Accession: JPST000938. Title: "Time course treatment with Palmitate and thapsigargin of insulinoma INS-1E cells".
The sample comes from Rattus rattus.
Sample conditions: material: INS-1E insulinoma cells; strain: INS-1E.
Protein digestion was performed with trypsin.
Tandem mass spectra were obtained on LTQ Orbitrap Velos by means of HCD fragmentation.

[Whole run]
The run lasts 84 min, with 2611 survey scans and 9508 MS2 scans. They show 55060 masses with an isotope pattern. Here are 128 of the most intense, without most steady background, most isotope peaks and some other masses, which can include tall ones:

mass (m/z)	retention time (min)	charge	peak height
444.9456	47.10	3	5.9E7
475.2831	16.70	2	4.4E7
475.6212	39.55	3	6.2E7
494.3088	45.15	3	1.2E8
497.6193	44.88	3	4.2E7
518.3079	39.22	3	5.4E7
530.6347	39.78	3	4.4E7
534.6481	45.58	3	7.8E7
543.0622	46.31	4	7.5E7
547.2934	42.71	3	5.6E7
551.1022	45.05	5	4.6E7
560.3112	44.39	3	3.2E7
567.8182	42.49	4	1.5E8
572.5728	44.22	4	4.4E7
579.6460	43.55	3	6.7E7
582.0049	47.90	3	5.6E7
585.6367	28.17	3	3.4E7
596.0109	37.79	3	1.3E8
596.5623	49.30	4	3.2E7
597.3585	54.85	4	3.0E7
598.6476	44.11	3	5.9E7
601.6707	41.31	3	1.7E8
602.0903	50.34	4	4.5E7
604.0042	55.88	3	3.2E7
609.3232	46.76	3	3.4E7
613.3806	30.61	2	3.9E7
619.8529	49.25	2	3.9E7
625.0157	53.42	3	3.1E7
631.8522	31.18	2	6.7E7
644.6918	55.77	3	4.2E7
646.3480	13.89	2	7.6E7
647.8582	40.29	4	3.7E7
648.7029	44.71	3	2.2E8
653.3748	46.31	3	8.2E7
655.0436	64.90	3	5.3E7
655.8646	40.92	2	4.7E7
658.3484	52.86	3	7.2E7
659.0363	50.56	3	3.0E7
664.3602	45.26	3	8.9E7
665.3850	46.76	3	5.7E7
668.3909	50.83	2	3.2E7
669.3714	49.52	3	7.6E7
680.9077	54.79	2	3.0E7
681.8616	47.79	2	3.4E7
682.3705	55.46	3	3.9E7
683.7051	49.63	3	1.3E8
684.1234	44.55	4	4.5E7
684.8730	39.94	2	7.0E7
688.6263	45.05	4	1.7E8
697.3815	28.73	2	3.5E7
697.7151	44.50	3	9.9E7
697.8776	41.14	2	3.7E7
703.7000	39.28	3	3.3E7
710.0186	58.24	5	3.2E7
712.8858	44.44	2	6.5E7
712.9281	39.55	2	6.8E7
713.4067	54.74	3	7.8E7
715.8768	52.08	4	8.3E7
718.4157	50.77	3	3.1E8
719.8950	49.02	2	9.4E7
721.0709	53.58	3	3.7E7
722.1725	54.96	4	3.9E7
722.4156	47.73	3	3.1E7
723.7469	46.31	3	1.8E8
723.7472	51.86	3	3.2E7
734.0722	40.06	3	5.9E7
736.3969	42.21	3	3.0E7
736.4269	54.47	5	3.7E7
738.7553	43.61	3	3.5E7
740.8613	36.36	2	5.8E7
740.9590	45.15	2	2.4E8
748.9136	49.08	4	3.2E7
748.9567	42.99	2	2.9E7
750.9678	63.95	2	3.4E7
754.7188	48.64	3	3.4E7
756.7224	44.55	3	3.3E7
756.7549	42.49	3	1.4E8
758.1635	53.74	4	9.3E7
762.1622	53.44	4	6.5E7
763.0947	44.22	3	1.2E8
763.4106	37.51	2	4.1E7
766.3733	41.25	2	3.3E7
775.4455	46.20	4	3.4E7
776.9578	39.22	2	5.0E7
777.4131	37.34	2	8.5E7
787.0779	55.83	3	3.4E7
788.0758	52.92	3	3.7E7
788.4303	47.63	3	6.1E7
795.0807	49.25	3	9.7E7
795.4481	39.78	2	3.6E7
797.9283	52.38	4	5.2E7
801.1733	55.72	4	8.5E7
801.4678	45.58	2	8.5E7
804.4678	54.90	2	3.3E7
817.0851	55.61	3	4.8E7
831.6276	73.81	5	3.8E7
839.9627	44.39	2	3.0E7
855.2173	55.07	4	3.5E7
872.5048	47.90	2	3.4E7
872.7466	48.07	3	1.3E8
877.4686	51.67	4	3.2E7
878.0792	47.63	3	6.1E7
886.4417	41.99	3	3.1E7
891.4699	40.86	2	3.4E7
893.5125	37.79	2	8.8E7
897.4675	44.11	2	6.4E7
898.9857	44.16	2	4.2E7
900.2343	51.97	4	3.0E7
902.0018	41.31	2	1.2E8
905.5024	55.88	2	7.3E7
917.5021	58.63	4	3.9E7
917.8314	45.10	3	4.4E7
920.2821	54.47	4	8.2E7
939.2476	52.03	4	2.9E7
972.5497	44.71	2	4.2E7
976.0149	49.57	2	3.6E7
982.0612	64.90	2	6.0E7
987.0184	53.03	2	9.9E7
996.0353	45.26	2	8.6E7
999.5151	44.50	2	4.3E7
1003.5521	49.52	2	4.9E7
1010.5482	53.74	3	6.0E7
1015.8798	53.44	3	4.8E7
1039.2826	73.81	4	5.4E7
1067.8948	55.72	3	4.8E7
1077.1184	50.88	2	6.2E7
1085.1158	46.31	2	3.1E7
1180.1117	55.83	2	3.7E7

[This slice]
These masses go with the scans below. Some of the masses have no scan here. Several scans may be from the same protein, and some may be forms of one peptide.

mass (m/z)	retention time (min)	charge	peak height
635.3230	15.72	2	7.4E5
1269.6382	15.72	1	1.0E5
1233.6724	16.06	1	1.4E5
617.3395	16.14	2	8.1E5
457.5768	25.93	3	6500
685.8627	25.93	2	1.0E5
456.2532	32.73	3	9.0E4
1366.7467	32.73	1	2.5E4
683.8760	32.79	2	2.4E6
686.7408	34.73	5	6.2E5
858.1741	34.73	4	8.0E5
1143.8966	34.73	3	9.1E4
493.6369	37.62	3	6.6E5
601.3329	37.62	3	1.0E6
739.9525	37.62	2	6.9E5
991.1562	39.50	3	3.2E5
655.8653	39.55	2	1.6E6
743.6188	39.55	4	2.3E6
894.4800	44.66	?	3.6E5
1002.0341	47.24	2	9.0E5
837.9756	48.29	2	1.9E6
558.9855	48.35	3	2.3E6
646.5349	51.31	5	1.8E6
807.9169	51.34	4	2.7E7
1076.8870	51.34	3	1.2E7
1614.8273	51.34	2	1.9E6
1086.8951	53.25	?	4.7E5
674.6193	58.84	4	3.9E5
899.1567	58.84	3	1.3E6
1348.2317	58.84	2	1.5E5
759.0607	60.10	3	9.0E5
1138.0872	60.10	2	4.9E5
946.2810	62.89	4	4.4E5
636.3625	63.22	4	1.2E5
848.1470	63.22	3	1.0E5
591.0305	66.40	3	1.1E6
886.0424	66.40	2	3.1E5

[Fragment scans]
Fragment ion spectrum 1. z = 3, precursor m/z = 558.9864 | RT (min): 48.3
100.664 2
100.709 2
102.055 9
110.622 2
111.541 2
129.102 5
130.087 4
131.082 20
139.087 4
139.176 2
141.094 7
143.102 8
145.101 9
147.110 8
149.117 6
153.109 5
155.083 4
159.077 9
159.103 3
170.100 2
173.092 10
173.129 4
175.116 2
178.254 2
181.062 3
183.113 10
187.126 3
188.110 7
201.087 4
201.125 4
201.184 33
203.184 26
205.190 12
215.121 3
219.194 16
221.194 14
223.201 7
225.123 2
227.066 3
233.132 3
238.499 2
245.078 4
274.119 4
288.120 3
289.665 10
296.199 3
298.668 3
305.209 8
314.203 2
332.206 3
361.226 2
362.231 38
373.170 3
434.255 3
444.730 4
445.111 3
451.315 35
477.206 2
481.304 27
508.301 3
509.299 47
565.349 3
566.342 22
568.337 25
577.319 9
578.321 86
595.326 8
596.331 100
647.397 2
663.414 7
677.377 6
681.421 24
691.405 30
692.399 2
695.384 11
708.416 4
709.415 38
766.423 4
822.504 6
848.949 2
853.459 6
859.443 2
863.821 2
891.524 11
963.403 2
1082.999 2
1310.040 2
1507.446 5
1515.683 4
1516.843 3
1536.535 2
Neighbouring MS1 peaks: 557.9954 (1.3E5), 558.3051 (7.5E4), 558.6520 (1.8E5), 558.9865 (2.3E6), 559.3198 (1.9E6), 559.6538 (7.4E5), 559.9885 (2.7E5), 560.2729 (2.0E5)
Match: [iTRAQ8plex]-GFSLLSAEDK[iTRAQ8plex] (99%)
Assignments:
| m/z | ion |
|---|---|
| 451.315 | y1 |
| 566.342 | y2 |
| 695.384 | y3 |
| 766.423 | y4 |
| 853.459 | y5 |
| 362.231 | b1 |
| 509.299 | b2 |
| 596.331 | b3 |
| 709.415 | b4 |
| 822.504 | b5 |
| 677.377 | y3-H2O |
| 578.321 | b3-H2O |
| 691.405 | b4-H2O |
| 891.524 | b6-H2O |
| 481.304 | a2 |
| 568.337 | a3 |
| 681.421 | a4 |
| 131.082 | internal SA-CO |
| 159.077 | internal SA |
| 173.092 | internal AE-CO |
| 173.129 | internal SL-CO |
| 183.113 | internal SL-H2O |
| 201.087 | internal AE |
| 201.125 | internal SL |
| 227.066 | internal ED-H2O |
| 245.078 | internal ED |
| 288.120 | internal SAE |
| 296.199 | internal SLL-H2O |
| 314.203 | internal SLL |
| 102.055 | imm(E) |
| 305.209 | intact tag |
| 692.399 | b4-H2O M+1 |

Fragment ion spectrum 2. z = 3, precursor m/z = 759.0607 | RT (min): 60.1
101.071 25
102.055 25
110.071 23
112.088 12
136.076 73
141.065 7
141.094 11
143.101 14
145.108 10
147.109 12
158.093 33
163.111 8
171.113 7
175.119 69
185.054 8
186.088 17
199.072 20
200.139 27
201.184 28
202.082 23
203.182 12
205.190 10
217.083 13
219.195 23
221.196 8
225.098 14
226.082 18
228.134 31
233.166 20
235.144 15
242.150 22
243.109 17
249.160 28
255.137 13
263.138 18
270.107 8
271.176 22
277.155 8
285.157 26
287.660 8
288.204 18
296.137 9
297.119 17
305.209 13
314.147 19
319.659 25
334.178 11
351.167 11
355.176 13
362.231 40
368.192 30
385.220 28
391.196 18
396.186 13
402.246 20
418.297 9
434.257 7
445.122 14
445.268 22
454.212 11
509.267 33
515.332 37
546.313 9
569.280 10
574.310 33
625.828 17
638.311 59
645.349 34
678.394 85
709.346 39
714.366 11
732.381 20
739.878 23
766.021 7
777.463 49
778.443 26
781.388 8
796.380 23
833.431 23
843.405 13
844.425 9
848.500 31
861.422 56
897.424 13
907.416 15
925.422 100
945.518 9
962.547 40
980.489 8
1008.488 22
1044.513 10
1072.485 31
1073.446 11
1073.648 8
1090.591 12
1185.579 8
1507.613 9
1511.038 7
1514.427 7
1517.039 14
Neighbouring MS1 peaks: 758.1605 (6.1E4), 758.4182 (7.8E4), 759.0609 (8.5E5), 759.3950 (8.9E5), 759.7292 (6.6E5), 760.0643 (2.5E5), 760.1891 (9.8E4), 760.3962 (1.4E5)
Match: [iTRAQ8plex]-GM[Oxidation]EASEFLQNAVYINLR (99%)
Assignments:
| m/z | ion |
|---|---|
| 175.119 | y1 |
| 288.204 | y2 |
| 402.246 | y3 |
| 515.332 | y4 |
| 678.394 | y5 |
| 777.463 | y6 |
| 848.500 | y7 |
| 962.547 | y8 |
| 1090.591 | y9 |
| 362.231 | b1 |
| 509.267 | b2 |
| 638.311 | b3 |
| 709.346 | b4 |
| 796.380 | b5 |
| 925.422 | b6 |
| 1072.485 | b7 |
| 1185.579 | b8 |
| 158.093 | y1-NH3 |
| 271.176 | y2-NH3 |
| 385.220 | y3-NH3 |
| 945.518 | y8-NH3 |
| 445.268 | b2-CH4SO |
| 574.310 | b3-CH4SO |
| 645.349 | b4-CH4SO |
| 732.381 | b5-CH4SO |
| 861.422 | b6-CH4SO |
| 907.416 | b6-H2O |
| 1008.488 | b7-CH4SO |
| 897.424 | a6 |
| 171.113 | internal AV |
| 186.088 | internal NA |
| 199.072 | internal SE-H2O |
| 200.139 | internal IN-CO |
| 217.083 | internal SE |
| 228.134 | internal IN |
| 235.144 | internal VY-CO |
| 242.150 | internal LQ |
| 243.109 | internal QN |
| 249.160 | internal YI-CO |
| 263.138 | internal VY |
| 277.155 | internal YI |
| 285.157 | internal NAV |
| 314.147 | internal QNA |
| 334.178 | internal AVY |
| 391.196 | internal YIN |
| 101.071 | imm(Q) |
| 102.055 | imm(E) |
| 112.088 | imm(R-NH3) |
| 136.076 | imm(Y) |
| 305.209 | intact tag |

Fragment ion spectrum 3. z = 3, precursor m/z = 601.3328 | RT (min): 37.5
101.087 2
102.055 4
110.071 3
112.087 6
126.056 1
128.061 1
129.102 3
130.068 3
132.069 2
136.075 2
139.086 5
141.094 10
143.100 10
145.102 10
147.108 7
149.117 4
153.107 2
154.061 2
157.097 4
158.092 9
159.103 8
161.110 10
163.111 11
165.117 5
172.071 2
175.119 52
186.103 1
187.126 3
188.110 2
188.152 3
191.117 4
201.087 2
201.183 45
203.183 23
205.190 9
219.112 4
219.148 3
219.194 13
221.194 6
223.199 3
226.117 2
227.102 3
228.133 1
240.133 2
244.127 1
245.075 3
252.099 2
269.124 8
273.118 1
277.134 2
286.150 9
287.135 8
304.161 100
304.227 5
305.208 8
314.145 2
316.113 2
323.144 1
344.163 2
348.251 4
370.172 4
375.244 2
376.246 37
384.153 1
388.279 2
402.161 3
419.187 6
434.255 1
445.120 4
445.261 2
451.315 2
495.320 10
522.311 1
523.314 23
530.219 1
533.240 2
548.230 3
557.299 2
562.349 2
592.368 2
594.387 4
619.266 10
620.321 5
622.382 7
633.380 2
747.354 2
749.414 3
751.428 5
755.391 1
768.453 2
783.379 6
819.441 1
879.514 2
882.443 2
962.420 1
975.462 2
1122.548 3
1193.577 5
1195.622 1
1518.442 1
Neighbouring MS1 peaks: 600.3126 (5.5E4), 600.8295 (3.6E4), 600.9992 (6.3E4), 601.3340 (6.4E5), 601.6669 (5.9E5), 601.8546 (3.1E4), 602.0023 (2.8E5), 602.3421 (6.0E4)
Match: [iTRAQ8plex]-AFVEK[iTRAQ8plex]AEDER (99%)
Assignments:
| m/z | ion |
|---|---|
| 175.119 | y1 |
| 304.161 | y2 |
| 419.187 | y3 |
| 548.230 | y4 |
| 619.266 | y5 |
| 376.246 | b1 |
| 523.314 | b2 |
| 622.382 | b3 |
| 751.428 | b4 |
| 592.368 | b5²⁺ |
| 158.092 | y1-NH3 |
| 286.150 | y2-H2O |
| 287.135 | y2-NH3 |
| 402.161 | y3-NH3 |
| 530.219 | y4-H2O |
| 348.251 | a1 |
| 495.320 | a2 |
| 594.387 | a3 |
| 201.087 | internal AE |
| 245.075 | internal ED |
| 316.113 | internal AED |
| 562.349 | internal EK[iTRAQ8plex] |
| 633.380 | internal EK[iTRAQ8plex]A |
| 102.055 | imm(E) |
| 112.087 | imm(R-NH3) |
| 305.208 | intact tag |

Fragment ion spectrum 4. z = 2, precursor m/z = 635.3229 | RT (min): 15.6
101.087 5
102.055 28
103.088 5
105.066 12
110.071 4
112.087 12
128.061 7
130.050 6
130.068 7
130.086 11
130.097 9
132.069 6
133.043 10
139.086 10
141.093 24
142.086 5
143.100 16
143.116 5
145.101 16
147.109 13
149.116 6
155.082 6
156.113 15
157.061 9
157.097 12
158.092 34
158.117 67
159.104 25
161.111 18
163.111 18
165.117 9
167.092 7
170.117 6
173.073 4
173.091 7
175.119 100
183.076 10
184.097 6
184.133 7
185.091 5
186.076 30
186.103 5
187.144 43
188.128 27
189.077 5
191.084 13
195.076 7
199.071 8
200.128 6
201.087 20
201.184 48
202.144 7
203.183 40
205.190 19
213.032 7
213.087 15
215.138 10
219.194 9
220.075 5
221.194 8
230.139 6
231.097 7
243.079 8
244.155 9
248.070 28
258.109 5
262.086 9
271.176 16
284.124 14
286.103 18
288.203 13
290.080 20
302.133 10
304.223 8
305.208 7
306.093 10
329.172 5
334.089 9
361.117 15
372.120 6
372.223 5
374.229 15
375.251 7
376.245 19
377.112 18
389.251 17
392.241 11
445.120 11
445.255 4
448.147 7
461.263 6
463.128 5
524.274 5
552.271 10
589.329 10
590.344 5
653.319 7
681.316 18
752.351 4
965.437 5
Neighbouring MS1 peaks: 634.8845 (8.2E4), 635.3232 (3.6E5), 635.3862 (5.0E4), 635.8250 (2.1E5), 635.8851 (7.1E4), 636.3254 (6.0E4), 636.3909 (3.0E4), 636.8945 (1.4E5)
Match: [iTRAQ8plex]-SC[Carbamidomethyl]EAETLR (99%)
Assignments:
| m/z | ion |
|---|---|
| 175.119 | y1 |
| 288.203 | y2 |
| 389.251 | y3 |
| 589.329 | y5 |
| 392.241 | b1 |
| 552.271 | b2 |
| 681.316 | b3 |
| 752.351 | b4 |
| 158.092 | y1-NH3 |
| 271.176 | y2-NH3 |
| 372.223 | y3-NH3 |
| 524.274 | a2 |
| 653.319 | a3 |
| 102.055 | imm(E) |
| 112.087 | imm(R-NH3) |
| 133.043 | imm(C(cam)) |
| 305.208 | intact tag |

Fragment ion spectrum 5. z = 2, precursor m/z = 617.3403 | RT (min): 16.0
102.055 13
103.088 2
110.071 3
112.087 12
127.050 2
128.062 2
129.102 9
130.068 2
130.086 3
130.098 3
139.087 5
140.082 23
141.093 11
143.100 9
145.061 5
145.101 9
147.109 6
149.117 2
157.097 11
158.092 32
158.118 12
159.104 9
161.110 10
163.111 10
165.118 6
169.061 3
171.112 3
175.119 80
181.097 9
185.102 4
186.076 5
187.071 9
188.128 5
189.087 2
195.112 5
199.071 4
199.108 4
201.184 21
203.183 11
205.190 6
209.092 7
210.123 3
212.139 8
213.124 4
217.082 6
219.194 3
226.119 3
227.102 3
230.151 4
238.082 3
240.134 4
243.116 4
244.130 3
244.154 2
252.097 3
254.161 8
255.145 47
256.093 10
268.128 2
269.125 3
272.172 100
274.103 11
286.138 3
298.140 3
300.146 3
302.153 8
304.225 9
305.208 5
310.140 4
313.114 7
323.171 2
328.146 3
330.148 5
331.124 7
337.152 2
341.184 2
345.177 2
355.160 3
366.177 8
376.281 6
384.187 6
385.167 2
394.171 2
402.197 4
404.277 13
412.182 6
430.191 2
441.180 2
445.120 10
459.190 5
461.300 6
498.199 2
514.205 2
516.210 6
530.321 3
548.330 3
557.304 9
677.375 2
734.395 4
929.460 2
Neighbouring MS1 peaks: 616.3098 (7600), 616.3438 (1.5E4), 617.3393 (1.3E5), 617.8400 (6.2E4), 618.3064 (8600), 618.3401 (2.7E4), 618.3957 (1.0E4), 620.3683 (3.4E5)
Match: [iTRAQ8plex]-VGSEGVEPR (99%)
Assignments:
| m/z | ion |
|---|---|
| 175.119 | y1 |
| 272.172 | y2 |
| 557.304 | y5 |
| 404.277 | b1 |
| 461.300 | b2 |
| 548.330 | b3 |
| 677.375 | b4 |
| 734.395 | b5 |
| 158.092 | y1-NH3 |
| 254.161 | y2-H2O |
| 255.145 | y2-NH3 |
| 384.187 | y3-NH3 |
| 530.321 | b3-H2O |
| 376.281 | a1 |
| 256.093 | internal GSE-H2O |
| 268.128 | internal EGV-H2O |
| 274.103 | internal GSE |
| 286.138 | internal EGV |
| 331.124 | internal GSEG |
| 102.055 | imm(E) |
| 112.087 | imm(R-NH3) |
| 305.208 | intact tag |

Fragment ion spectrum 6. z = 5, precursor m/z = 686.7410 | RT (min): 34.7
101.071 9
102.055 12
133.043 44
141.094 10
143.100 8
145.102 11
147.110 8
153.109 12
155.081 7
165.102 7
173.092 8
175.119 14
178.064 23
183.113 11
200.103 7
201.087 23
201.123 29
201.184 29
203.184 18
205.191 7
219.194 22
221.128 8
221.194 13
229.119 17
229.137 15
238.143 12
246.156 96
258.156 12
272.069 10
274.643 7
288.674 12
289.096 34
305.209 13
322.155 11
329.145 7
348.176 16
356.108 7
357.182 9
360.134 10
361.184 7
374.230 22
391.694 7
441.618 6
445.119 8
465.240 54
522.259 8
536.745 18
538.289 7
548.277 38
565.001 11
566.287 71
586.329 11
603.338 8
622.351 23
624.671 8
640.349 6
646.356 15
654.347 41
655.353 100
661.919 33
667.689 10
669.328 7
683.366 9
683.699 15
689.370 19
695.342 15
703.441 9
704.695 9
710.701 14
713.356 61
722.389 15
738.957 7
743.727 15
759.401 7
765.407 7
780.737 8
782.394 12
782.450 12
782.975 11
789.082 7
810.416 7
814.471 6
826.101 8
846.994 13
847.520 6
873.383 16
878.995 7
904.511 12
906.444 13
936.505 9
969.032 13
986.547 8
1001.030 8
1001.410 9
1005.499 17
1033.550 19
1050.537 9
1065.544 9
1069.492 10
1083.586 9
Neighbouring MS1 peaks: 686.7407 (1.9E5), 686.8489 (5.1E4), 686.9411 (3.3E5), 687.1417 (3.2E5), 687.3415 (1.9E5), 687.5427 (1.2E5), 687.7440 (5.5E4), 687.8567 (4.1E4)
Match: [iTRAQ8plex]-C[Carbamidomethyl]TFC[Carbamidomethyl]QAEVEEDESAM[Oxidation]PK[iTRAQ8plex]K[iTRAQ8plex]DAR (99%)
Assignments:
| m/z | ion |
|---|---|
| 175.119 | y1 |
| 246.156 | y2 |
| 361.184 | y3 |
| 661.919 | y6²⁺ |
| 441.618 | y6³⁺ |
| 814.471 | y9²⁺ |
| 878.995 | y10²⁺ |
| 586.329 | y10³⁺ |
| 936.505 | y11²⁺ |
| 624.671 | y11³⁺ |
| 1001.030 | y12²⁺ |
| 667.689 | y12³⁺ |
| 1065.544 | y13²⁺ |
| 710.701 | y13³⁺ |
| 743.727 | y14³⁺ |
| 810.416 | y16³⁺ |
| 906.444 | y18³⁺ |
| 465.240 | b1 |
| 566.287 | b2 |
| 713.356 | b3 |
| 873.383 | b4 |
| 846.994 | y10-CH4SO²⁺ |
| 904.511 | y11-CH4SO²⁺ |
| 969.032 | y12-CH4SO²⁺ |
| 1033.550 | y13-CH4SO²⁺ |
| 548.277 | b2-H2O |
| 695.342 | b3-H2O |
| 538.289 | a2 |
| 329.145 | internal QAE |
| 360.134 | internal C[Carbamidomethyl]QA |
| 101.071 | imm(Q) |
| 102.055 | imm(E) |
| 133.043 | imm(C(cam)) |
| 305.209 | intact tag |

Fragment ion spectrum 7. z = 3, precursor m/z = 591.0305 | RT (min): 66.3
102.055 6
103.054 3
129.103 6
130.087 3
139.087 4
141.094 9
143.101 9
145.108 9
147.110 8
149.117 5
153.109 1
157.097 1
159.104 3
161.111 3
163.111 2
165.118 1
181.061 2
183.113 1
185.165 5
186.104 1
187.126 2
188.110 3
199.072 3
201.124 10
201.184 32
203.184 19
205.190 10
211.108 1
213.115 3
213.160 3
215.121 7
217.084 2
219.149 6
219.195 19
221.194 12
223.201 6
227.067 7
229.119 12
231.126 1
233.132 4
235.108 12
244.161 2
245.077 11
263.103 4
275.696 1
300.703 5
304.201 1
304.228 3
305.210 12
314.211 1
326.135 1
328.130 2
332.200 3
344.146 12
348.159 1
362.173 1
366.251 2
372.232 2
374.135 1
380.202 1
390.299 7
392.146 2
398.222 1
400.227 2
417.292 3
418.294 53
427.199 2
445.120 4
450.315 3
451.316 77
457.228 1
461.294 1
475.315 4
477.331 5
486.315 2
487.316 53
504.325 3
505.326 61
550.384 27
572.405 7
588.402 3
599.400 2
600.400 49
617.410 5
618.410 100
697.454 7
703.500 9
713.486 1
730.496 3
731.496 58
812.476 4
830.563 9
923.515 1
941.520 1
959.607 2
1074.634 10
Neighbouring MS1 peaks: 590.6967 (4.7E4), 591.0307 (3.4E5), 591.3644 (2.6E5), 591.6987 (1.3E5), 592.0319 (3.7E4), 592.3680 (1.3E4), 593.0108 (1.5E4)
Match: [iTRAQ8plex]-LSLIVEDFVK[iTRAQ8plex] (99%)
Assignments:
| m/z | ion |
|---|---|
| 451.316 | y1 |
| 550.384 | y2 |
| 275.696 | y2²⁺ |
| 697.454 | y3 |
| 812.476 | y4 |
| 941.520 | y5 |
| 418.294 | b1 |
| 505.326 | b2 |
| 618.410 | b3 |
| 731.496 | b4 |
| 830.563 | b5 |
| 959.607 | b6 |
| 1074.634 | b7 |
| 923.515 | y5-H2O |
| 487.316 | b2-H2O |
| 600.400 | b3-H2O |
| 713.486 | b4-H2O |
| 390.299 | a1 |
| 477.331 | a2 |
| 703.500 | a4 |
| 183.113 | internal SL-H2O |
| 185.165 | internal IV-CO |
| 201.124 | internal SL |
| 211.108 | internal VE-H2O |
| 213.160 | internal IV |
| 217.084 | internal ED-CO |
| 227.067 | internal ED-H2O |
| 229.119 | internal VE |
| 235.108 | internal DF-CO |
| 245.077 | internal ED |
| 263.103 | internal DF |
| 314.211 | internal SLI |
| 326.135 | internal VED-H2O |
| 344.146 | internal VED |
| 362.173 | internal DFV |
| 374.135 | internal EDF-H2O |
| 392.146 | internal EDF |
| 457.228 | internal IVED |
| 102.055 | imm(E) |
| 305.210 | intact tag |

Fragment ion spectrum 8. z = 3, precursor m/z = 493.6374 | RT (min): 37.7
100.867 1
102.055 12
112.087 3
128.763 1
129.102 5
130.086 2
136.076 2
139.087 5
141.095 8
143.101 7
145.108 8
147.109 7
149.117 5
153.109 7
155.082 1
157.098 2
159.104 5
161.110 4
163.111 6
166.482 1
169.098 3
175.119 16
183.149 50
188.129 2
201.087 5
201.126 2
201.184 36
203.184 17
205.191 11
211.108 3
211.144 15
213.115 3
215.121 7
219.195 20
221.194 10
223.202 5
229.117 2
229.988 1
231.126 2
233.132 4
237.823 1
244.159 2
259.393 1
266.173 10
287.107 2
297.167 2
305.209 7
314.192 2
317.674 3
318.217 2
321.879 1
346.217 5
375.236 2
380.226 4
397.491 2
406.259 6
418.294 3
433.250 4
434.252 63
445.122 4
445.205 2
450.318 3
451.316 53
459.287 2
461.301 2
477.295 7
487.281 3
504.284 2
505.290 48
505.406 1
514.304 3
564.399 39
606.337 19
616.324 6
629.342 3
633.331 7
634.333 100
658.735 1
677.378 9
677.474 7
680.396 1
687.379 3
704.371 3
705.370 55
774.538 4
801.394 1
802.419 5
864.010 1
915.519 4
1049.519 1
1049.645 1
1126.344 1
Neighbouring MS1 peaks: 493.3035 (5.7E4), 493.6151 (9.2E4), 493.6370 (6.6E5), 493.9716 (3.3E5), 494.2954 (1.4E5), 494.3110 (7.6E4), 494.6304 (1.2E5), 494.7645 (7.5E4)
Match: [iTRAQ8plex]-EAEAPILK[iTRAQ8plex] (99%)
Assignments:
| m/z | ion |
|---|---|
| 451.316 | y1 |
| 564.399 | y2 |
| 677.474 | y3 |
| 774.538 | y4 |
| 434.252 | b1 |
| 505.290 | b2 |
| 634.333 | b3 |
| 705.370 | b4 |
| 802.419 | b5 |
| 487.281 | b2-H2O |
| 616.324 | b3-H2O |
| 406.259 | a1 |
| 477.295 | a2 |
| 606.337 | a3 |
| 677.378 | a4 |
| 169.098 | internal AP |
| 183.149 | internal PI-CO |
| 201.087 | internal AE |
| 211.144 | internal PI |
| 102.055 | imm(E) |
| 305.209 | intact tag |

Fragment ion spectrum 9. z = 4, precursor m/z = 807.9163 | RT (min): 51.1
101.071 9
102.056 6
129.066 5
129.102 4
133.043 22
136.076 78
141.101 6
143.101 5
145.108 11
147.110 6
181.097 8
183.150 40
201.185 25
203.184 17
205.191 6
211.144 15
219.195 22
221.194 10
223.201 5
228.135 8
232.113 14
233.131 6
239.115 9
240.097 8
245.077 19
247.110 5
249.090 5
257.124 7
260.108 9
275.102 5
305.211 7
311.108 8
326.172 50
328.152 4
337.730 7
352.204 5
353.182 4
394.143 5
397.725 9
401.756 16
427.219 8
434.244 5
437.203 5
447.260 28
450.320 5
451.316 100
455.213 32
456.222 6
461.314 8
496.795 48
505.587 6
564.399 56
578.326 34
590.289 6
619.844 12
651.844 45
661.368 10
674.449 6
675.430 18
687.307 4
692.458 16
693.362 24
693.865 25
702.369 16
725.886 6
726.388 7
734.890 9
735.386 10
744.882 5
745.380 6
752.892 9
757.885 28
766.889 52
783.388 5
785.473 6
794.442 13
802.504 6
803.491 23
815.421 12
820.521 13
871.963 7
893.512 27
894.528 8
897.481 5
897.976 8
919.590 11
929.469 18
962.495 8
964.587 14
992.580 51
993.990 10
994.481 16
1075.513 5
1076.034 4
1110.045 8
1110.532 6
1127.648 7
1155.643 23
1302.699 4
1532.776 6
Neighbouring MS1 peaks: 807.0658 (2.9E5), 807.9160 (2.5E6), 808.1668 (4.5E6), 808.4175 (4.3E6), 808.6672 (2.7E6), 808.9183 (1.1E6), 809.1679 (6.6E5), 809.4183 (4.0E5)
Match: [iTRAQ8plex]-RGFEVVYM[Oxidation]TEPIDEYC[Carbamidomethyl]VQQLK[iTRAQ8plex] (99%)
Assignments:
| m/z | ion |
|---|---|
| 451.316 | y1 |
| 564.399 | y2 |
| 692.458 | y3 |
| 820.521 | y4 |
| 919.590 | y5 |
| 461.314 | b1 |
| 794.442 | b4 |
| 397.725 | b4²⁺ |
| 893.512 | b5 |
| 447.260 | b5²⁺ |
| 992.580 | b6 |
| 496.795 | b6²⁺ |
| 1155.643 | b7 |
| 578.326 | b7²⁺ |
| 1302.699 | b8 |
| 651.844 | b8²⁺ |
| 702.369 | b9²⁺ |
| 1532.776 | b10 |
| 766.889 | b10²⁺ |
| 815.421 | b11²⁺ |
| 871.963 | b12²⁺ |
| 929.469 | b13²⁺ |
| 993.990 | b14²⁺ |
| 1075.513 | b15²⁺ |
| 674.449 | y3-H2O |
| 675.430 | y3-NH3 |
| 802.504 | y4-H2O |
| 803.491 | y4-NH3 |
| 1110.045 | y15-H2O²⁺ |
| 1110.532 | y15-NH3²⁺ |
| 693.362 | b9-H2O²⁺ |
| 693.865 | b9-NH3²⁺ |
| 757.885 | b10-H2O²⁺ |
| 964.587 | a6 |
| 1127.648 | a7 |
| 183.150 | internal PI-CO |
| 211.144 | internal PI |
| 228.135 | internal VQ |
| 232.113 | internal C[Carbamidomethyl]V-CO |
| 245.077 | internal DE |
| 249.090 | internal M[Oxidation]T |
| 257.124 | internal QQ |
| 260.108 | internal C[Carbamidomethyl]V |
| 311.108 | internal YM[Oxidation] |
| 326.172 | internal PID |
| 328.152 | internal TEP |
| 455.213 | internal EPID |
| 101.071 | imm(Q) |
| 102.056 | imm(E) |
| 133.043 | imm(C(cam)) |
| 136.076 | imm(Y) |
| 305.211 | intact tag |
| 456.222 | internal EPID M+1 |
| 894.528 | b5 M+1 |
| 994.481 | b14²⁺ M+1 |

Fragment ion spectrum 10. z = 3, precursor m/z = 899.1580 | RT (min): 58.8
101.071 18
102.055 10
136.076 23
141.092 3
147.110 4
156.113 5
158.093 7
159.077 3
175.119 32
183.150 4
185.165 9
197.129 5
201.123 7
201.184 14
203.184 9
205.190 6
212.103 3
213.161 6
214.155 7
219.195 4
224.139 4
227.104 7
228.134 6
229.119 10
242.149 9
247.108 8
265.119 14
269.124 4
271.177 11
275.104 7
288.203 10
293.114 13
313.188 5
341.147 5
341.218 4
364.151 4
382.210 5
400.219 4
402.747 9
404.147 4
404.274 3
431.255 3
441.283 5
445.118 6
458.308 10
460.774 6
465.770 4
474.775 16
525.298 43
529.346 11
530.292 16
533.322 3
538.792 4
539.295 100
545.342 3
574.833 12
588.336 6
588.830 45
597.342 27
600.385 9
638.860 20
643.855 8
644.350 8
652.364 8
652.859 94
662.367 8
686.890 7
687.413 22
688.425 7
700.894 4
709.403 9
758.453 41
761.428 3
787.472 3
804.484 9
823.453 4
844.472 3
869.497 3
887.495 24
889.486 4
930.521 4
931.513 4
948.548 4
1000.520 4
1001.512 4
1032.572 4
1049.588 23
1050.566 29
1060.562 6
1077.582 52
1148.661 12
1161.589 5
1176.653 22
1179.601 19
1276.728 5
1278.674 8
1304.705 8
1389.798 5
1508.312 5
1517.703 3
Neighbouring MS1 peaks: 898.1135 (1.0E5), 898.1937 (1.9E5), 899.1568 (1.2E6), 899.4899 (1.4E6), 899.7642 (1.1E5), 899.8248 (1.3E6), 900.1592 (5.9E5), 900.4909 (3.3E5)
Match: [iTRAQ8plex]-TRLEGSEVQLVEYEASAAGLIR (99%)
Assignments:
| m/z | ion |
|---|---|
| 175.119 | y1 |
| 288.203 | y2 |
| 458.308 | y4 |
| 529.346 | y5 |
| 600.385 | y6 |
| 687.413 | y7 |
| 758.453 | y8 |
| 887.495 | y9 |
| 1050.566 | y10 |
| 1179.601 | y11 |
| 1278.674 | y12 |
| 804.484 | b4 |
| 402.747 | b4²⁺ |
| 431.255 | b5²⁺ |
| 948.548 | b6 |
| 474.775 | b6²⁺ |
| 1077.582 | b7 |
| 539.295 | b7²⁺ |
| 1176.653 | b8 |
| 588.830 | b8²⁺ |
| 1304.705 | b9 |
| 652.859 | b9²⁺ |
| 709.403 | b10²⁺ |
| 823.453 | b12²⁺ |
| 158.093 | y1-NH3 |
| 271.177 | y2-NH3 |
| 441.283 | y4-NH3 |
| 1161.589 | y11-H2O |
| 844.472 | b5-NH3 |
| 930.521 | b6-H2O |
| 931.513 | b6-NH3 |
| 465.770 | b6-H2O²⁺ |
| 1060.562 | b7-NH3 |
| 530.292 | b7-H2O²⁺ |
| 643.855 | b9-H2O²⁺ |
| 644.350 | b9-NH3²⁺ |
| 700.894 | b10-NH3²⁺ |
| 1049.588 | a7 |
| 1148.661 | a8 |
| 1276.728 | a9 |
| 159.077 | internal AS |
| 185.165 | internal LV-CO |
| 201.123 | internal EV-CO |
| 213.161 | internal LV |
| 214.155 | internal QL-CO |
| 228.134 | internal VQ |
| 229.119 | internal EV |
| 242.149 | internal QL |
| 265.119 | internal EY-CO |
| 275.104 | internal EY-H2O |
| 293.114 | internal EY |
| 313.188 | internal AAGL |
| 341.218 | internal VQL |
| 364.151 | internal YEA |
| 101.071 | imm(Q) |
| 102.055 | imm(E) |
| 136.076 | imm(Y) |
| 688.425 | y7 M+1 |

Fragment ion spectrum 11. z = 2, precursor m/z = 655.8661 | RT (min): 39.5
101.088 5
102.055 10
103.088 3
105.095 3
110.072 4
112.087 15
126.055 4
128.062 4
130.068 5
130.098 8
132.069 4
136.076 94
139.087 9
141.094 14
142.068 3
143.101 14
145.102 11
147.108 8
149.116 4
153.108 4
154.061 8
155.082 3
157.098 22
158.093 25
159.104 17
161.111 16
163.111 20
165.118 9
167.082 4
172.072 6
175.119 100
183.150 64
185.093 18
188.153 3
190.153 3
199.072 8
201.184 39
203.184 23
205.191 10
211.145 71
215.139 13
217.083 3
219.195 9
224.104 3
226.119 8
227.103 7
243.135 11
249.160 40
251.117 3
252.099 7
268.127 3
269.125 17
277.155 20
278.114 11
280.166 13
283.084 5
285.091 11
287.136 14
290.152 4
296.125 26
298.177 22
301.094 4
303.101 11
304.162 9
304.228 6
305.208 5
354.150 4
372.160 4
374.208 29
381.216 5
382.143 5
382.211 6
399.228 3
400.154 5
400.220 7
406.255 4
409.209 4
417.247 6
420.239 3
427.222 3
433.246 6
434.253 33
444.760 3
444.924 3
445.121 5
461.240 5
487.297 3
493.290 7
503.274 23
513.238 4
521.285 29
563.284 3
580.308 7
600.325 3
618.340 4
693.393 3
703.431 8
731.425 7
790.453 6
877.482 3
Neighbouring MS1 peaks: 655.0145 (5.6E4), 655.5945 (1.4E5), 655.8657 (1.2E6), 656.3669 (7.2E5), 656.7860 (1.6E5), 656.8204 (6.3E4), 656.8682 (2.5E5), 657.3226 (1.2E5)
Match: [iTRAQ8plex]-ESPLYLER (99%)
Assignments:
| m/z | ion |
|---|---|
| 175.119 | y1 |
| 304.162 | y2 |
| 417.247 | y3 |
| 580.308 | y4 |
| 693.393 | y5 |
| 790.453 | y6 |
| 877.482 | y7 |
| 434.253 | b1 |
| 521.285 | b2 |
| 618.340 | b3 |
| 731.425 | b4 |
| 158.093 | y1-NH3 |
| 287.136 | y2-NH3 |
| 400.220 | y3-NH3 |
| 563.284 | y4-NH3 |
| 503.274 | b2-H2O |
| 600.325 | b3-H2O |
| 406.255 | a1 |
| 493.290 | a2 |
| 703.431 | a4 |
| 280.166 | internal SPL-H2O |
| 298.177 | internal SPL |
| 374.208 | internal PLY |
| 461.240 | internal SPLY |
| 487.297 | internal PLYL |
| 102.055 | imm(E) |
| 112.087 | imm(R-NH3) |
| 136.076 | imm(Y) |
| 305.208 | intact tag |

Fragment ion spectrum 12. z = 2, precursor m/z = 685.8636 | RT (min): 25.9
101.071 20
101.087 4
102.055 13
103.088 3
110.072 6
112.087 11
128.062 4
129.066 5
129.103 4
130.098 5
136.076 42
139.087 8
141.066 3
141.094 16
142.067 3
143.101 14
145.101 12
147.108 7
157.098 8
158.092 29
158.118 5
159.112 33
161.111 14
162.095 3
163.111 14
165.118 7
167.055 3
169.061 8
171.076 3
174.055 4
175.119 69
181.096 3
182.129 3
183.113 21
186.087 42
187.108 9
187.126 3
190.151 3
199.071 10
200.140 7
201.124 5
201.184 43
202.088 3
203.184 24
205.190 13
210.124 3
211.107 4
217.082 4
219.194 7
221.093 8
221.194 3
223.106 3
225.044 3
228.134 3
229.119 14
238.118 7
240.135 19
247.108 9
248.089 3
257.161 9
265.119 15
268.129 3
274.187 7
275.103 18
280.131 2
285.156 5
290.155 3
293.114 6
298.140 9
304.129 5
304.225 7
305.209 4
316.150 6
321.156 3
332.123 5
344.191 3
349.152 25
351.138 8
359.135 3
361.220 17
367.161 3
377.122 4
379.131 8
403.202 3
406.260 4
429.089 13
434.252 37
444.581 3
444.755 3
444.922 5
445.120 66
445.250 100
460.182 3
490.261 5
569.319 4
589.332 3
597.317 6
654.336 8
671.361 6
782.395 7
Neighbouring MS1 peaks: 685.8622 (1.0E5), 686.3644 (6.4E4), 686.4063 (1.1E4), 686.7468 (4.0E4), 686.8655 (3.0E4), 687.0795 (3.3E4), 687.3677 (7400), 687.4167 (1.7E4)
Match: [iTRAQ8plex]-EYGQVESVR (99%)
Assignments:
| m/z | ion |
|---|---|
| 175.119 | y1 |
| 274.187 | y2 |
| 361.220 | y3 |
| 490.261 | y4 |
| 589.332 | y5 |
| 434.252 | b1 |
| 597.317 | b2 |
| 654.336 | b3 |
| 782.395 | b4 |
| 158.092 | y1-NH3 |
| 257.161 | y2-NH3 |
| 344.191 | y3-NH3 |
| 406.260 | a1 |
| 569.319 | a2 |
| 285.156 | internal GQV |
| 298.140 | internal VES-H2O |
| 316.150 | internal VES |
| 349.152 | internal YGQ |
| 101.071 | imm(Q) |
| 102.055 | imm(E) |
| 112.087 | imm(R-NH3) |
| 136.076 | imm(Y) |
| 305.209 | intact tag |

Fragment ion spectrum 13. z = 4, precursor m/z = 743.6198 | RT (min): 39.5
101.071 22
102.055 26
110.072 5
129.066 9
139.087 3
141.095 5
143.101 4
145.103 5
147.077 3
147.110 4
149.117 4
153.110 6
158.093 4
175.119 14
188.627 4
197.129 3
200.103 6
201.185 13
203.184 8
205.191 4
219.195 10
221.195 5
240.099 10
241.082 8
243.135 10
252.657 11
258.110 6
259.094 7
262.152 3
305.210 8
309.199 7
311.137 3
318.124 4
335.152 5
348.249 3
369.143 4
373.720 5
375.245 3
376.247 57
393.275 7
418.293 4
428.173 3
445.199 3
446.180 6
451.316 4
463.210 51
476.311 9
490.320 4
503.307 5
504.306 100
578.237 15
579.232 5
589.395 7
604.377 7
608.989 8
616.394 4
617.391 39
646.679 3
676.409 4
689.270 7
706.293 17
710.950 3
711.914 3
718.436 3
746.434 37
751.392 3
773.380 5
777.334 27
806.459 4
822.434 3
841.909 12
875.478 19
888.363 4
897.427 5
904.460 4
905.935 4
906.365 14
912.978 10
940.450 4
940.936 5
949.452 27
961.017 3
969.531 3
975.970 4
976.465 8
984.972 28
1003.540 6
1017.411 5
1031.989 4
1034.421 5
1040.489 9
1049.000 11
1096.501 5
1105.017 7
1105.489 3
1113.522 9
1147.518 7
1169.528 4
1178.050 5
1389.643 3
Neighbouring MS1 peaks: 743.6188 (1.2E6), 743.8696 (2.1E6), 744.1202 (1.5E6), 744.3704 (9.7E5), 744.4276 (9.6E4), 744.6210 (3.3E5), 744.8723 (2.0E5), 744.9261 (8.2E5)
Match: [iTRAQ8plex]-AQLEEQASQHRLELQEAQDQC[Carbamidomethyl]R (99%)
Assignments:
| m/z | ion |
|---|---|
| 175.119 | y1 |
| 335.152 | y2 |
| 463.210 | y3 |
| 578.237 | y4 |
| 706.293 | y5 |
| 777.334 | y6 |
| 906.365 | y7 |
| 1034.421 | y8 |
| 1147.518 | y9 |
| 1389.643 | y11 |
| 773.380 | y12²⁺ |
| 841.909 | y13²⁺ |
| 905.935 | y14²⁺ |
| 949.452 | y15²⁺ |
| 984.972 | y16²⁺ |
| 1049.000 | y17²⁺ |
| 1113.522 | y18²⁺ |
| 1178.050 | y19²⁺ |
| 376.247 | b1 |
| 504.306 | b2 |
| 617.391 | b3 |
| 746.434 | b4 |
| 875.478 | b5 |
| 1003.540 | b6 |
| 912.978 | b13²⁺ |
| 608.989 | b13³⁺ |
| 969.531 | b14²⁺ |
| 646.679 | b14³⁺ |
| 158.093 | y1-NH3 |
| 318.124 | y2-NH3 |
| 445.199 | y3-H2O |
| 446.180 | y3-NH3 |
| 689.270 | y5-NH3 |
| 888.363 | y7-H2O |
| 1017.411 | y8-NH3 |
| 897.427 | y14-NH3²⁺ |
| 940.450 | y15-H2O²⁺ |
| 940.936 | y15-NH3²⁺ |
| 975.970 | y16-H2O²⁺ |
| 976.465 | y16-NH3²⁺ |
| 1040.489 | y17-NH3²⁺ |
| 1105.017 | y18-NH3²⁺ |
| 1169.528 | y19-NH3²⁺ |
| 904.460 | b13-NH3²⁺ |
| 961.017 | b14-NH3²⁺ |
| 476.311 | a2 |
| 589.395 | a3 |
| 718.436 | a4 |
| 200.103 | internal QA |
| 240.099 | internal EQ-H2O |
| 241.082 | internal EE-H2O |
| 243.135 | internal LE |
| 258.110 | internal EQ |
| 259.094 | internal EE |
| 101.071 | imm(Q) |
| 102.055 | imm(E) |
| 110.072 | imm(H) |
| 305.210 | intact tag |
| 579.232 | y4 M+1 |

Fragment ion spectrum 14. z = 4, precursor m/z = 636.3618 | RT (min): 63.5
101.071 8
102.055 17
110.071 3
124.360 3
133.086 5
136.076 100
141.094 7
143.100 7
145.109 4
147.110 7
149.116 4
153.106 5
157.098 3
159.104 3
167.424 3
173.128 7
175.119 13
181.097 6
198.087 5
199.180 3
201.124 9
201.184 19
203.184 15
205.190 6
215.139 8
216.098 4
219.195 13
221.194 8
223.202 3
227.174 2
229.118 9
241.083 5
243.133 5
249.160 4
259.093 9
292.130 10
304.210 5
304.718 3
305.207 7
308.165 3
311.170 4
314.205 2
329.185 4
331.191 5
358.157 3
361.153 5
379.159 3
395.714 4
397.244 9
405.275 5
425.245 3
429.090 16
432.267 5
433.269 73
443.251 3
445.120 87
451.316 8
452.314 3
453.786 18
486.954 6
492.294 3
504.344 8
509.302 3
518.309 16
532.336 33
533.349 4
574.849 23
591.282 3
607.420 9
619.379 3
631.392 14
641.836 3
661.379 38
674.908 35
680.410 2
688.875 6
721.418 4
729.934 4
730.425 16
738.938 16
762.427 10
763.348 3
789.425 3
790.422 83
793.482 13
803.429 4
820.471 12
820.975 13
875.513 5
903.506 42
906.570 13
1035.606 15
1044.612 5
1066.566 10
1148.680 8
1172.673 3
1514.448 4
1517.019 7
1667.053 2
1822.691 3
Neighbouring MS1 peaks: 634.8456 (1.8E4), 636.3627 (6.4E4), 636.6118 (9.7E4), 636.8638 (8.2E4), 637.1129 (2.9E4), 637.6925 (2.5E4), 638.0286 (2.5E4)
Match: [iTRAQ8plex]-QVEELYQSLLELGEK[iTRAQ8plex]R (99%)
Assignments:
| m/z | ion |
|---|---|
| 175.119 | y1 |
| 607.420 | y2 |
| 304.210 | y2²⁺ |
| 793.482 | y4 |
| 397.244 | y4²⁺ |
| 906.570 | y5 |
| 453.786 | y5²⁺ |
| 1035.606 | y6 |
| 518.309 | y6²⁺ |
| 1148.680 | y7 |
| 574.849 | y7²⁺ |
| 631.392 | y8²⁺ |
| 674.908 | y9²⁺ |
| 738.938 | y10²⁺ |
| 820.471 | y11²⁺ |
| 433.269 | b1 |
| 532.336 | b2 |
| 661.379 | b3 |
| 790.422 | b4 |
| 903.506 | b5 |
| 1066.566 | b6 |
| 509.302 | y6-H2O²⁺ |
| 729.934 | y10-H2O²⁺ |
| 730.425 | y10-NH3²⁺ |
| 405.275 | a1 |
| 504.344 | a2 |
| 762.427 | a4 |
| 875.513 | a5 |
| 173.128 | internal SL-CO |
| 198.087 | internal QS-H2O |
| 199.180 | internal LL-CO |
| 201.124 | internal SL |
| 215.139 | internal EL-CO |
| 216.098 | internal QS |
| 227.174 | internal LL |
| 229.118 | internal VE |
| 241.083 | internal EE-H2O |
| 243.133 | internal EL |
| 259.093 | internal EE |
| 292.130 | internal YQ |
| 311.170 | internal QSL-H2O |
| 314.205 | internal SLL |
| 329.185 | internal QSL |
| 358.157 | internal VEE |
| 361.153 | internal YQS-H2O |
| 379.159 | internal YQS |
| 443.251 | internal SLLE |
| 619.379 | internal GEK[iTRAQ8plex] |
| 101.071 | imm(Q) |
| 102.055 | imm(E) |
| 136.076 | imm(Y) |
| 305.207 | intact tag |
| 820.975 | y11²⁺ M+1 |

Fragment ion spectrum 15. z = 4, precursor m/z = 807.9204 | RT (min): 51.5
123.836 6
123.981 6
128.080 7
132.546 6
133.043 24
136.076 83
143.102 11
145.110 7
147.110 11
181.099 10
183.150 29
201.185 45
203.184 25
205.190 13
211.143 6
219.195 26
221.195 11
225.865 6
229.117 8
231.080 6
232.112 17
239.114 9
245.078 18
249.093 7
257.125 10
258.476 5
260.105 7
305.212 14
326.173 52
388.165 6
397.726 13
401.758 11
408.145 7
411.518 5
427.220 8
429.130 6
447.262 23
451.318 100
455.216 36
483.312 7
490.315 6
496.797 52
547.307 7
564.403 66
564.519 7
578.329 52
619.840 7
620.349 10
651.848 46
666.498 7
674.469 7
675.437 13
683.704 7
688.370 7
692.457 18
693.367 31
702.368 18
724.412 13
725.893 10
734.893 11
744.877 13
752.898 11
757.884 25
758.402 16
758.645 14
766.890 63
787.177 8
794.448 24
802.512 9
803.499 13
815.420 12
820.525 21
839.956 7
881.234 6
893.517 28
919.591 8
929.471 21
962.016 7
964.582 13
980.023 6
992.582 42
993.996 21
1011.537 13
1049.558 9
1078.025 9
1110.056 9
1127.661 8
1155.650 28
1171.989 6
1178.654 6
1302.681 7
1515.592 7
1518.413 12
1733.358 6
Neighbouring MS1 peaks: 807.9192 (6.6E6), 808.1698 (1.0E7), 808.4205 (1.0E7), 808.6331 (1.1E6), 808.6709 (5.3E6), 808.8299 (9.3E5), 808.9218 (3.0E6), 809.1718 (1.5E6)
Same precursor as scan 9 and at about the same time. The peaks in common include scan 9's b11²⁺, b13²⁺, b14²⁺, y1, y2, y3, y4 and y5.
Match: [iTRAQ8plex]-RGFEVVYM[Oxidation]TEPIDEYC[Carbamidomethyl]VQQLK[iTRAQ8plex] (99%)
Assignments:
| m/z | ion |
|---|---|
| 451.318 | y1 |
| 564.403 | y2 |
| 692.457 | y3 |
| 820.525 | y4 |
| 919.591 | y5 |
| 794.448 | b4 |
| 397.726 | b4²⁺ |
| 893.517 | b5 |
| 447.262 | b5²⁺ |
| 992.582 | b6 |
| 496.797 | b6²⁺ |
| 1155.650 | b7 |
| 578.329 | b7²⁺ |
| 1302.681 | b8 |
| 651.848 | b8²⁺ |
| 702.368 | b9²⁺ |
| 766.890 | b10²⁺ |
| 815.420 | b11²⁺ |
| 929.471 | b13²⁺ |
| 993.996 | b14²⁺ |
| 675.437 | y3-NH3 |
| 802.512 | y4-H2O |
| 803.499 | y4-NH3 |
| 839.956 | y11-H2O²⁺ |
| 693.367 | b9-H2O²⁺ |
| 757.884 | b10-H2O²⁺ |
| 964.582 | a6 |
| 1127.661 | a7 |
| 183.150 | internal PI-CO |
| 211.143 | internal PI |
| 229.117 | internal EV |
| 231.080 | internal M[Oxidation]T-H2O |
| 232.112 | internal C[Carbamidomethyl]V-CO |
| 245.078 | internal DE |
| 249.093 | internal M[Oxidation]T |
| 257.125 | internal QQ |
| 260.105 | internal C[Carbamidomethyl]V |
| 326.173 | internal PID |
| 388.165 | internal C[Carbamidomethyl]VQ |
| 408.145 | internal DEY |
| 455.216 | internal EPID |
| 133.043 | imm(C(cam)) |
| 136.076 | imm(Y) |
| 305.212 | intact tag |

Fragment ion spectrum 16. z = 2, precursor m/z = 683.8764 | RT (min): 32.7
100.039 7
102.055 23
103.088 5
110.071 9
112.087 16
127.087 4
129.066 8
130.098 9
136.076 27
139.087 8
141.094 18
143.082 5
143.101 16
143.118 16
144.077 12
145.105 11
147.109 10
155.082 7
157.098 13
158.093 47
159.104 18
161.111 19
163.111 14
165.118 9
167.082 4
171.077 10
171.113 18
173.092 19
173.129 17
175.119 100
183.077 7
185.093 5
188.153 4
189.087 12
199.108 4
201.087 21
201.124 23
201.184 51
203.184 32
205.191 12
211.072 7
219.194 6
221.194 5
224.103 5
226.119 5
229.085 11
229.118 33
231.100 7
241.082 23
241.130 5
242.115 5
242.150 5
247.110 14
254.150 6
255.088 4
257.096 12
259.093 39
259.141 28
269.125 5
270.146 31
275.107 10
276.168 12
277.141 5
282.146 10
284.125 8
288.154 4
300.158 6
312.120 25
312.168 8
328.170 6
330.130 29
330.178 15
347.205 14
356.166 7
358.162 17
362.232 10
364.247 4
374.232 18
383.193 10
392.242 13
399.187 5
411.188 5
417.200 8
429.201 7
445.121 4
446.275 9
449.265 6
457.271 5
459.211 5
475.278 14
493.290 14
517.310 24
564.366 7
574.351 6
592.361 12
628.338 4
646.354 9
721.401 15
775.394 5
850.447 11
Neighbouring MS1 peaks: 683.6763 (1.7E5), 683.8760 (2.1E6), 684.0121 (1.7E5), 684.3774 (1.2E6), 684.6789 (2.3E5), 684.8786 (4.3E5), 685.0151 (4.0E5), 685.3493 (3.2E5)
Match: [iTRAQ8plex]-STVEEAVATR (99%)
Assignments:
| m/z | ion |
|---|---|
| 175.119 | y1 |
| 276.168 | y2 |
| 347.205 | y3 |
| 446.275 | y4 |
| 517.310 | y5 |
| 646.354 | y6 |
| 775.394 | y7 |
| 392.242 | b1 |
| 493.290 | b2 |
| 592.361 | b3 |
| 721.401 | b4 |
| 850.447 | b5 |
| 158.093 | y1-NH3 |
| 259.141 | y2-NH3 |
| 330.178 | y3-NH3 |
| 628.338 | y6-H2O |
| 475.278 | b2-H2O |
| 574.351 | b3-H2O |
| 364.247 | a1 |
| 564.366 | a3 |
| 242.150 | internal AVA |
| 282.146 | internal EAV-H2O |
| 300.158 | internal EAV |
| 312.120 | internal EEA-H2O |
| 330.130 | internal EEA |
| 358.162 | internal VEE |
| 429.201 | internal VEEA |
| 459.211 | internal TVEE |
| 102.055 | imm(E) |
| 112.087 | imm(R-NH3) |

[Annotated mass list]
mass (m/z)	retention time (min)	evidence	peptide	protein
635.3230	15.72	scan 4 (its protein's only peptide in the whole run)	[iTRAQ8plex]-SC[Carbamidomethyl]EAETLR	Mycbp2 (rests on one peptide)
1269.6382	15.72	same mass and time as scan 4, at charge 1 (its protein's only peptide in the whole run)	[iTRAQ8plex]-SC[Carbamidomethyl]EAETLR	Mycbp2 (rests on one peptide)
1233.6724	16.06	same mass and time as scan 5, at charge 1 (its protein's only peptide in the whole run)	[iTRAQ8plex]-VGSEGVEPR	Urb2 (rests on one peptide)
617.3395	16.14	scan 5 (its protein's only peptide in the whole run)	[iTRAQ8plex]-VGSEGVEPR	Urb2 (rests on one peptide)
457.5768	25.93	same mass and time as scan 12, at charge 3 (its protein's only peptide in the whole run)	[iTRAQ8plex]-EYGQVESVR	Rbm34 (rests on one peptide)
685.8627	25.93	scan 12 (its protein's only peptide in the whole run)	[iTRAQ8plex]-EYGQVESVR	Rbm34 (rests on one peptide)
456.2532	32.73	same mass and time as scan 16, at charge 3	[iTRAQ8plex]-STVEEAVATR	Acin1
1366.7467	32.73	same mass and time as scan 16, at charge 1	[iTRAQ8plex]-STVEEAVATR	Acin1
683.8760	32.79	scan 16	[iTRAQ8plex]-STVEEAVATR	Acin1
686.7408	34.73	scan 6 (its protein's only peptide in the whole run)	[iTRAQ8plex]-C[Carbamidomethyl]TFC[Carbamidomethyl]QAEVEEDESAM[Oxidation]PK[iTRAQ8plex]K[iTRAQ8plex]DAR	Gtf2e1 (rests on one peptide)
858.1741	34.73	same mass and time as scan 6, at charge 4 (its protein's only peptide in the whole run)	[iTRAQ8plex]-C[Carbamidomethyl]TFC[Carbamidomethyl]QAEVEEDESAM[Oxidation]PK[iTRAQ8plex]K[iTRAQ8plex]DAR	Gtf2e1 (rests on one peptide)
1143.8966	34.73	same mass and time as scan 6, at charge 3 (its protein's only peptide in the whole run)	[iTRAQ8plex]-C[Carbamidomethyl]TFC[Carbamidomethyl]QAEVEEDESAM[Oxidation]PK[iTRAQ8plex]K[iTRAQ8plex]DAR	Gtf2e1 (rests on one peptide)
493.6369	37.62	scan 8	[iTRAQ8plex]-EAEAPILK[iTRAQ8plex]	Acin1
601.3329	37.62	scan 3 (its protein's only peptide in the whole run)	[iTRAQ8plex]-AFVEK[iTRAQ8plex]AEDER	Kntc1 (rests on one peptide)
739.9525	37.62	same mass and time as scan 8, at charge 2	[iTRAQ8plex]-EAEAPILK[iTRAQ8plex]	Acin1
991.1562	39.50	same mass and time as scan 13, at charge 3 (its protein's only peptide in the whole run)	[iTRAQ8plex]-AQLEEQASQHRLELQEAQDQC[Carbamidomethyl]R	Clip2 (rests on one peptide)
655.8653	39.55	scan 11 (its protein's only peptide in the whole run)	[iTRAQ8plex]-ESPLYLER	B4galnt4 (rests on one peptide)
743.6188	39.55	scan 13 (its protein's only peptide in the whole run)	[iTRAQ8plex]-AQLEEQASQHRLELQEAQDQC[Carbamidomethyl]R	Clip2 (rests on one peptide)
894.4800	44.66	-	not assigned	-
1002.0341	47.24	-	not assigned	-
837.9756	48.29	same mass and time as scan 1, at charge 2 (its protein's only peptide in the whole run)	[iTRAQ8plex]-GFSLLSAEDK[iTRAQ8plex]	Parp1 (rests on one peptide)
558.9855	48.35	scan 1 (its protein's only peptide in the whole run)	[iTRAQ8plex]-GFSLLSAEDK[iTRAQ8plex]	Parp1 (rests on one peptide)
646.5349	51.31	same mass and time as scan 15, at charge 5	[iTRAQ8plex]-RGFEVVYM[Oxidation]TEPIDEYC[Carbamidomethyl]VQQLK[iTRAQ8plex]	Hsp90ab1
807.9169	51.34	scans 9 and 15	[iTRAQ8plex]-RGFEVVYM[Oxidation]TEPIDEYC[Carbamidomethyl]VQQLK[iTRAQ8plex]	Hsp90ab1
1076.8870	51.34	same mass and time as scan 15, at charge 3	[iTRAQ8plex]-RGFEVVYM[Oxidation]TEPIDEYC[Carbamidomethyl]VQQLK[iTRAQ8plex]	Hsp90ab1
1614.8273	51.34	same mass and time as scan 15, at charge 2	[iTRAQ8plex]-RGFEVVYM[Oxidation]TEPIDEYC[Carbamidomethyl]VQQLK[iTRAQ8plex]	Hsp90ab1
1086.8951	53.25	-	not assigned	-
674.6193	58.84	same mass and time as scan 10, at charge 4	[iTRAQ8plex]-TRLEGSEVQLVEYEASAAGLIR	Dpp3
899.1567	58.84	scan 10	[iTRAQ8plex]-TRLEGSEVQLVEYEASAAGLIR	Dpp3
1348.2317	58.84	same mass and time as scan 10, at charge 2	[iTRAQ8plex]-TRLEGSEVQLVEYEASAAGLIR	Dpp3
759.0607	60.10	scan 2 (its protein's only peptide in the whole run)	[iTRAQ8plex]-GM[Oxidation]EASEFLQNAVYINLR	Trappc9 (rests on one peptide)
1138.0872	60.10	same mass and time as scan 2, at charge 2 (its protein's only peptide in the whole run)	[iTRAQ8plex]-GM[Oxidation]EASEFLQNAVYINLR	Trappc9 (rests on one peptide)
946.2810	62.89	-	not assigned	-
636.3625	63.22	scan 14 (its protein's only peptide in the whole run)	[iTRAQ8plex]-QVEELYQSLLELGEK[iTRAQ8plex]R	Sptan1 (rests on one peptide)
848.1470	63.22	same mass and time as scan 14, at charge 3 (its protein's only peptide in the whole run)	[iTRAQ8plex]-QVEELYQSLLELGEK[iTRAQ8plex]R	Sptan1 (rests on one peptide)
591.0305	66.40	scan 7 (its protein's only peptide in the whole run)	[iTRAQ8plex]-LSLIVEDFVK[iTRAQ8plex]	Gatd1 (rests on one peptide)
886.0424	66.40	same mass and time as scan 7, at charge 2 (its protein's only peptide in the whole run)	[iTRAQ8plex]-LSLIVEDFVK[iTRAQ8plex]	Gatd1 (rests on one peptide)

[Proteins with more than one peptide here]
- Scans 8 and 16: 2 peptides of Apoptotic chromatin condensation inducer 1 (Acin1, A0A8I5Y5F2, Rattus norvegicus). These scans cover residues 233-240 and 994-1003 of its 1276 residues.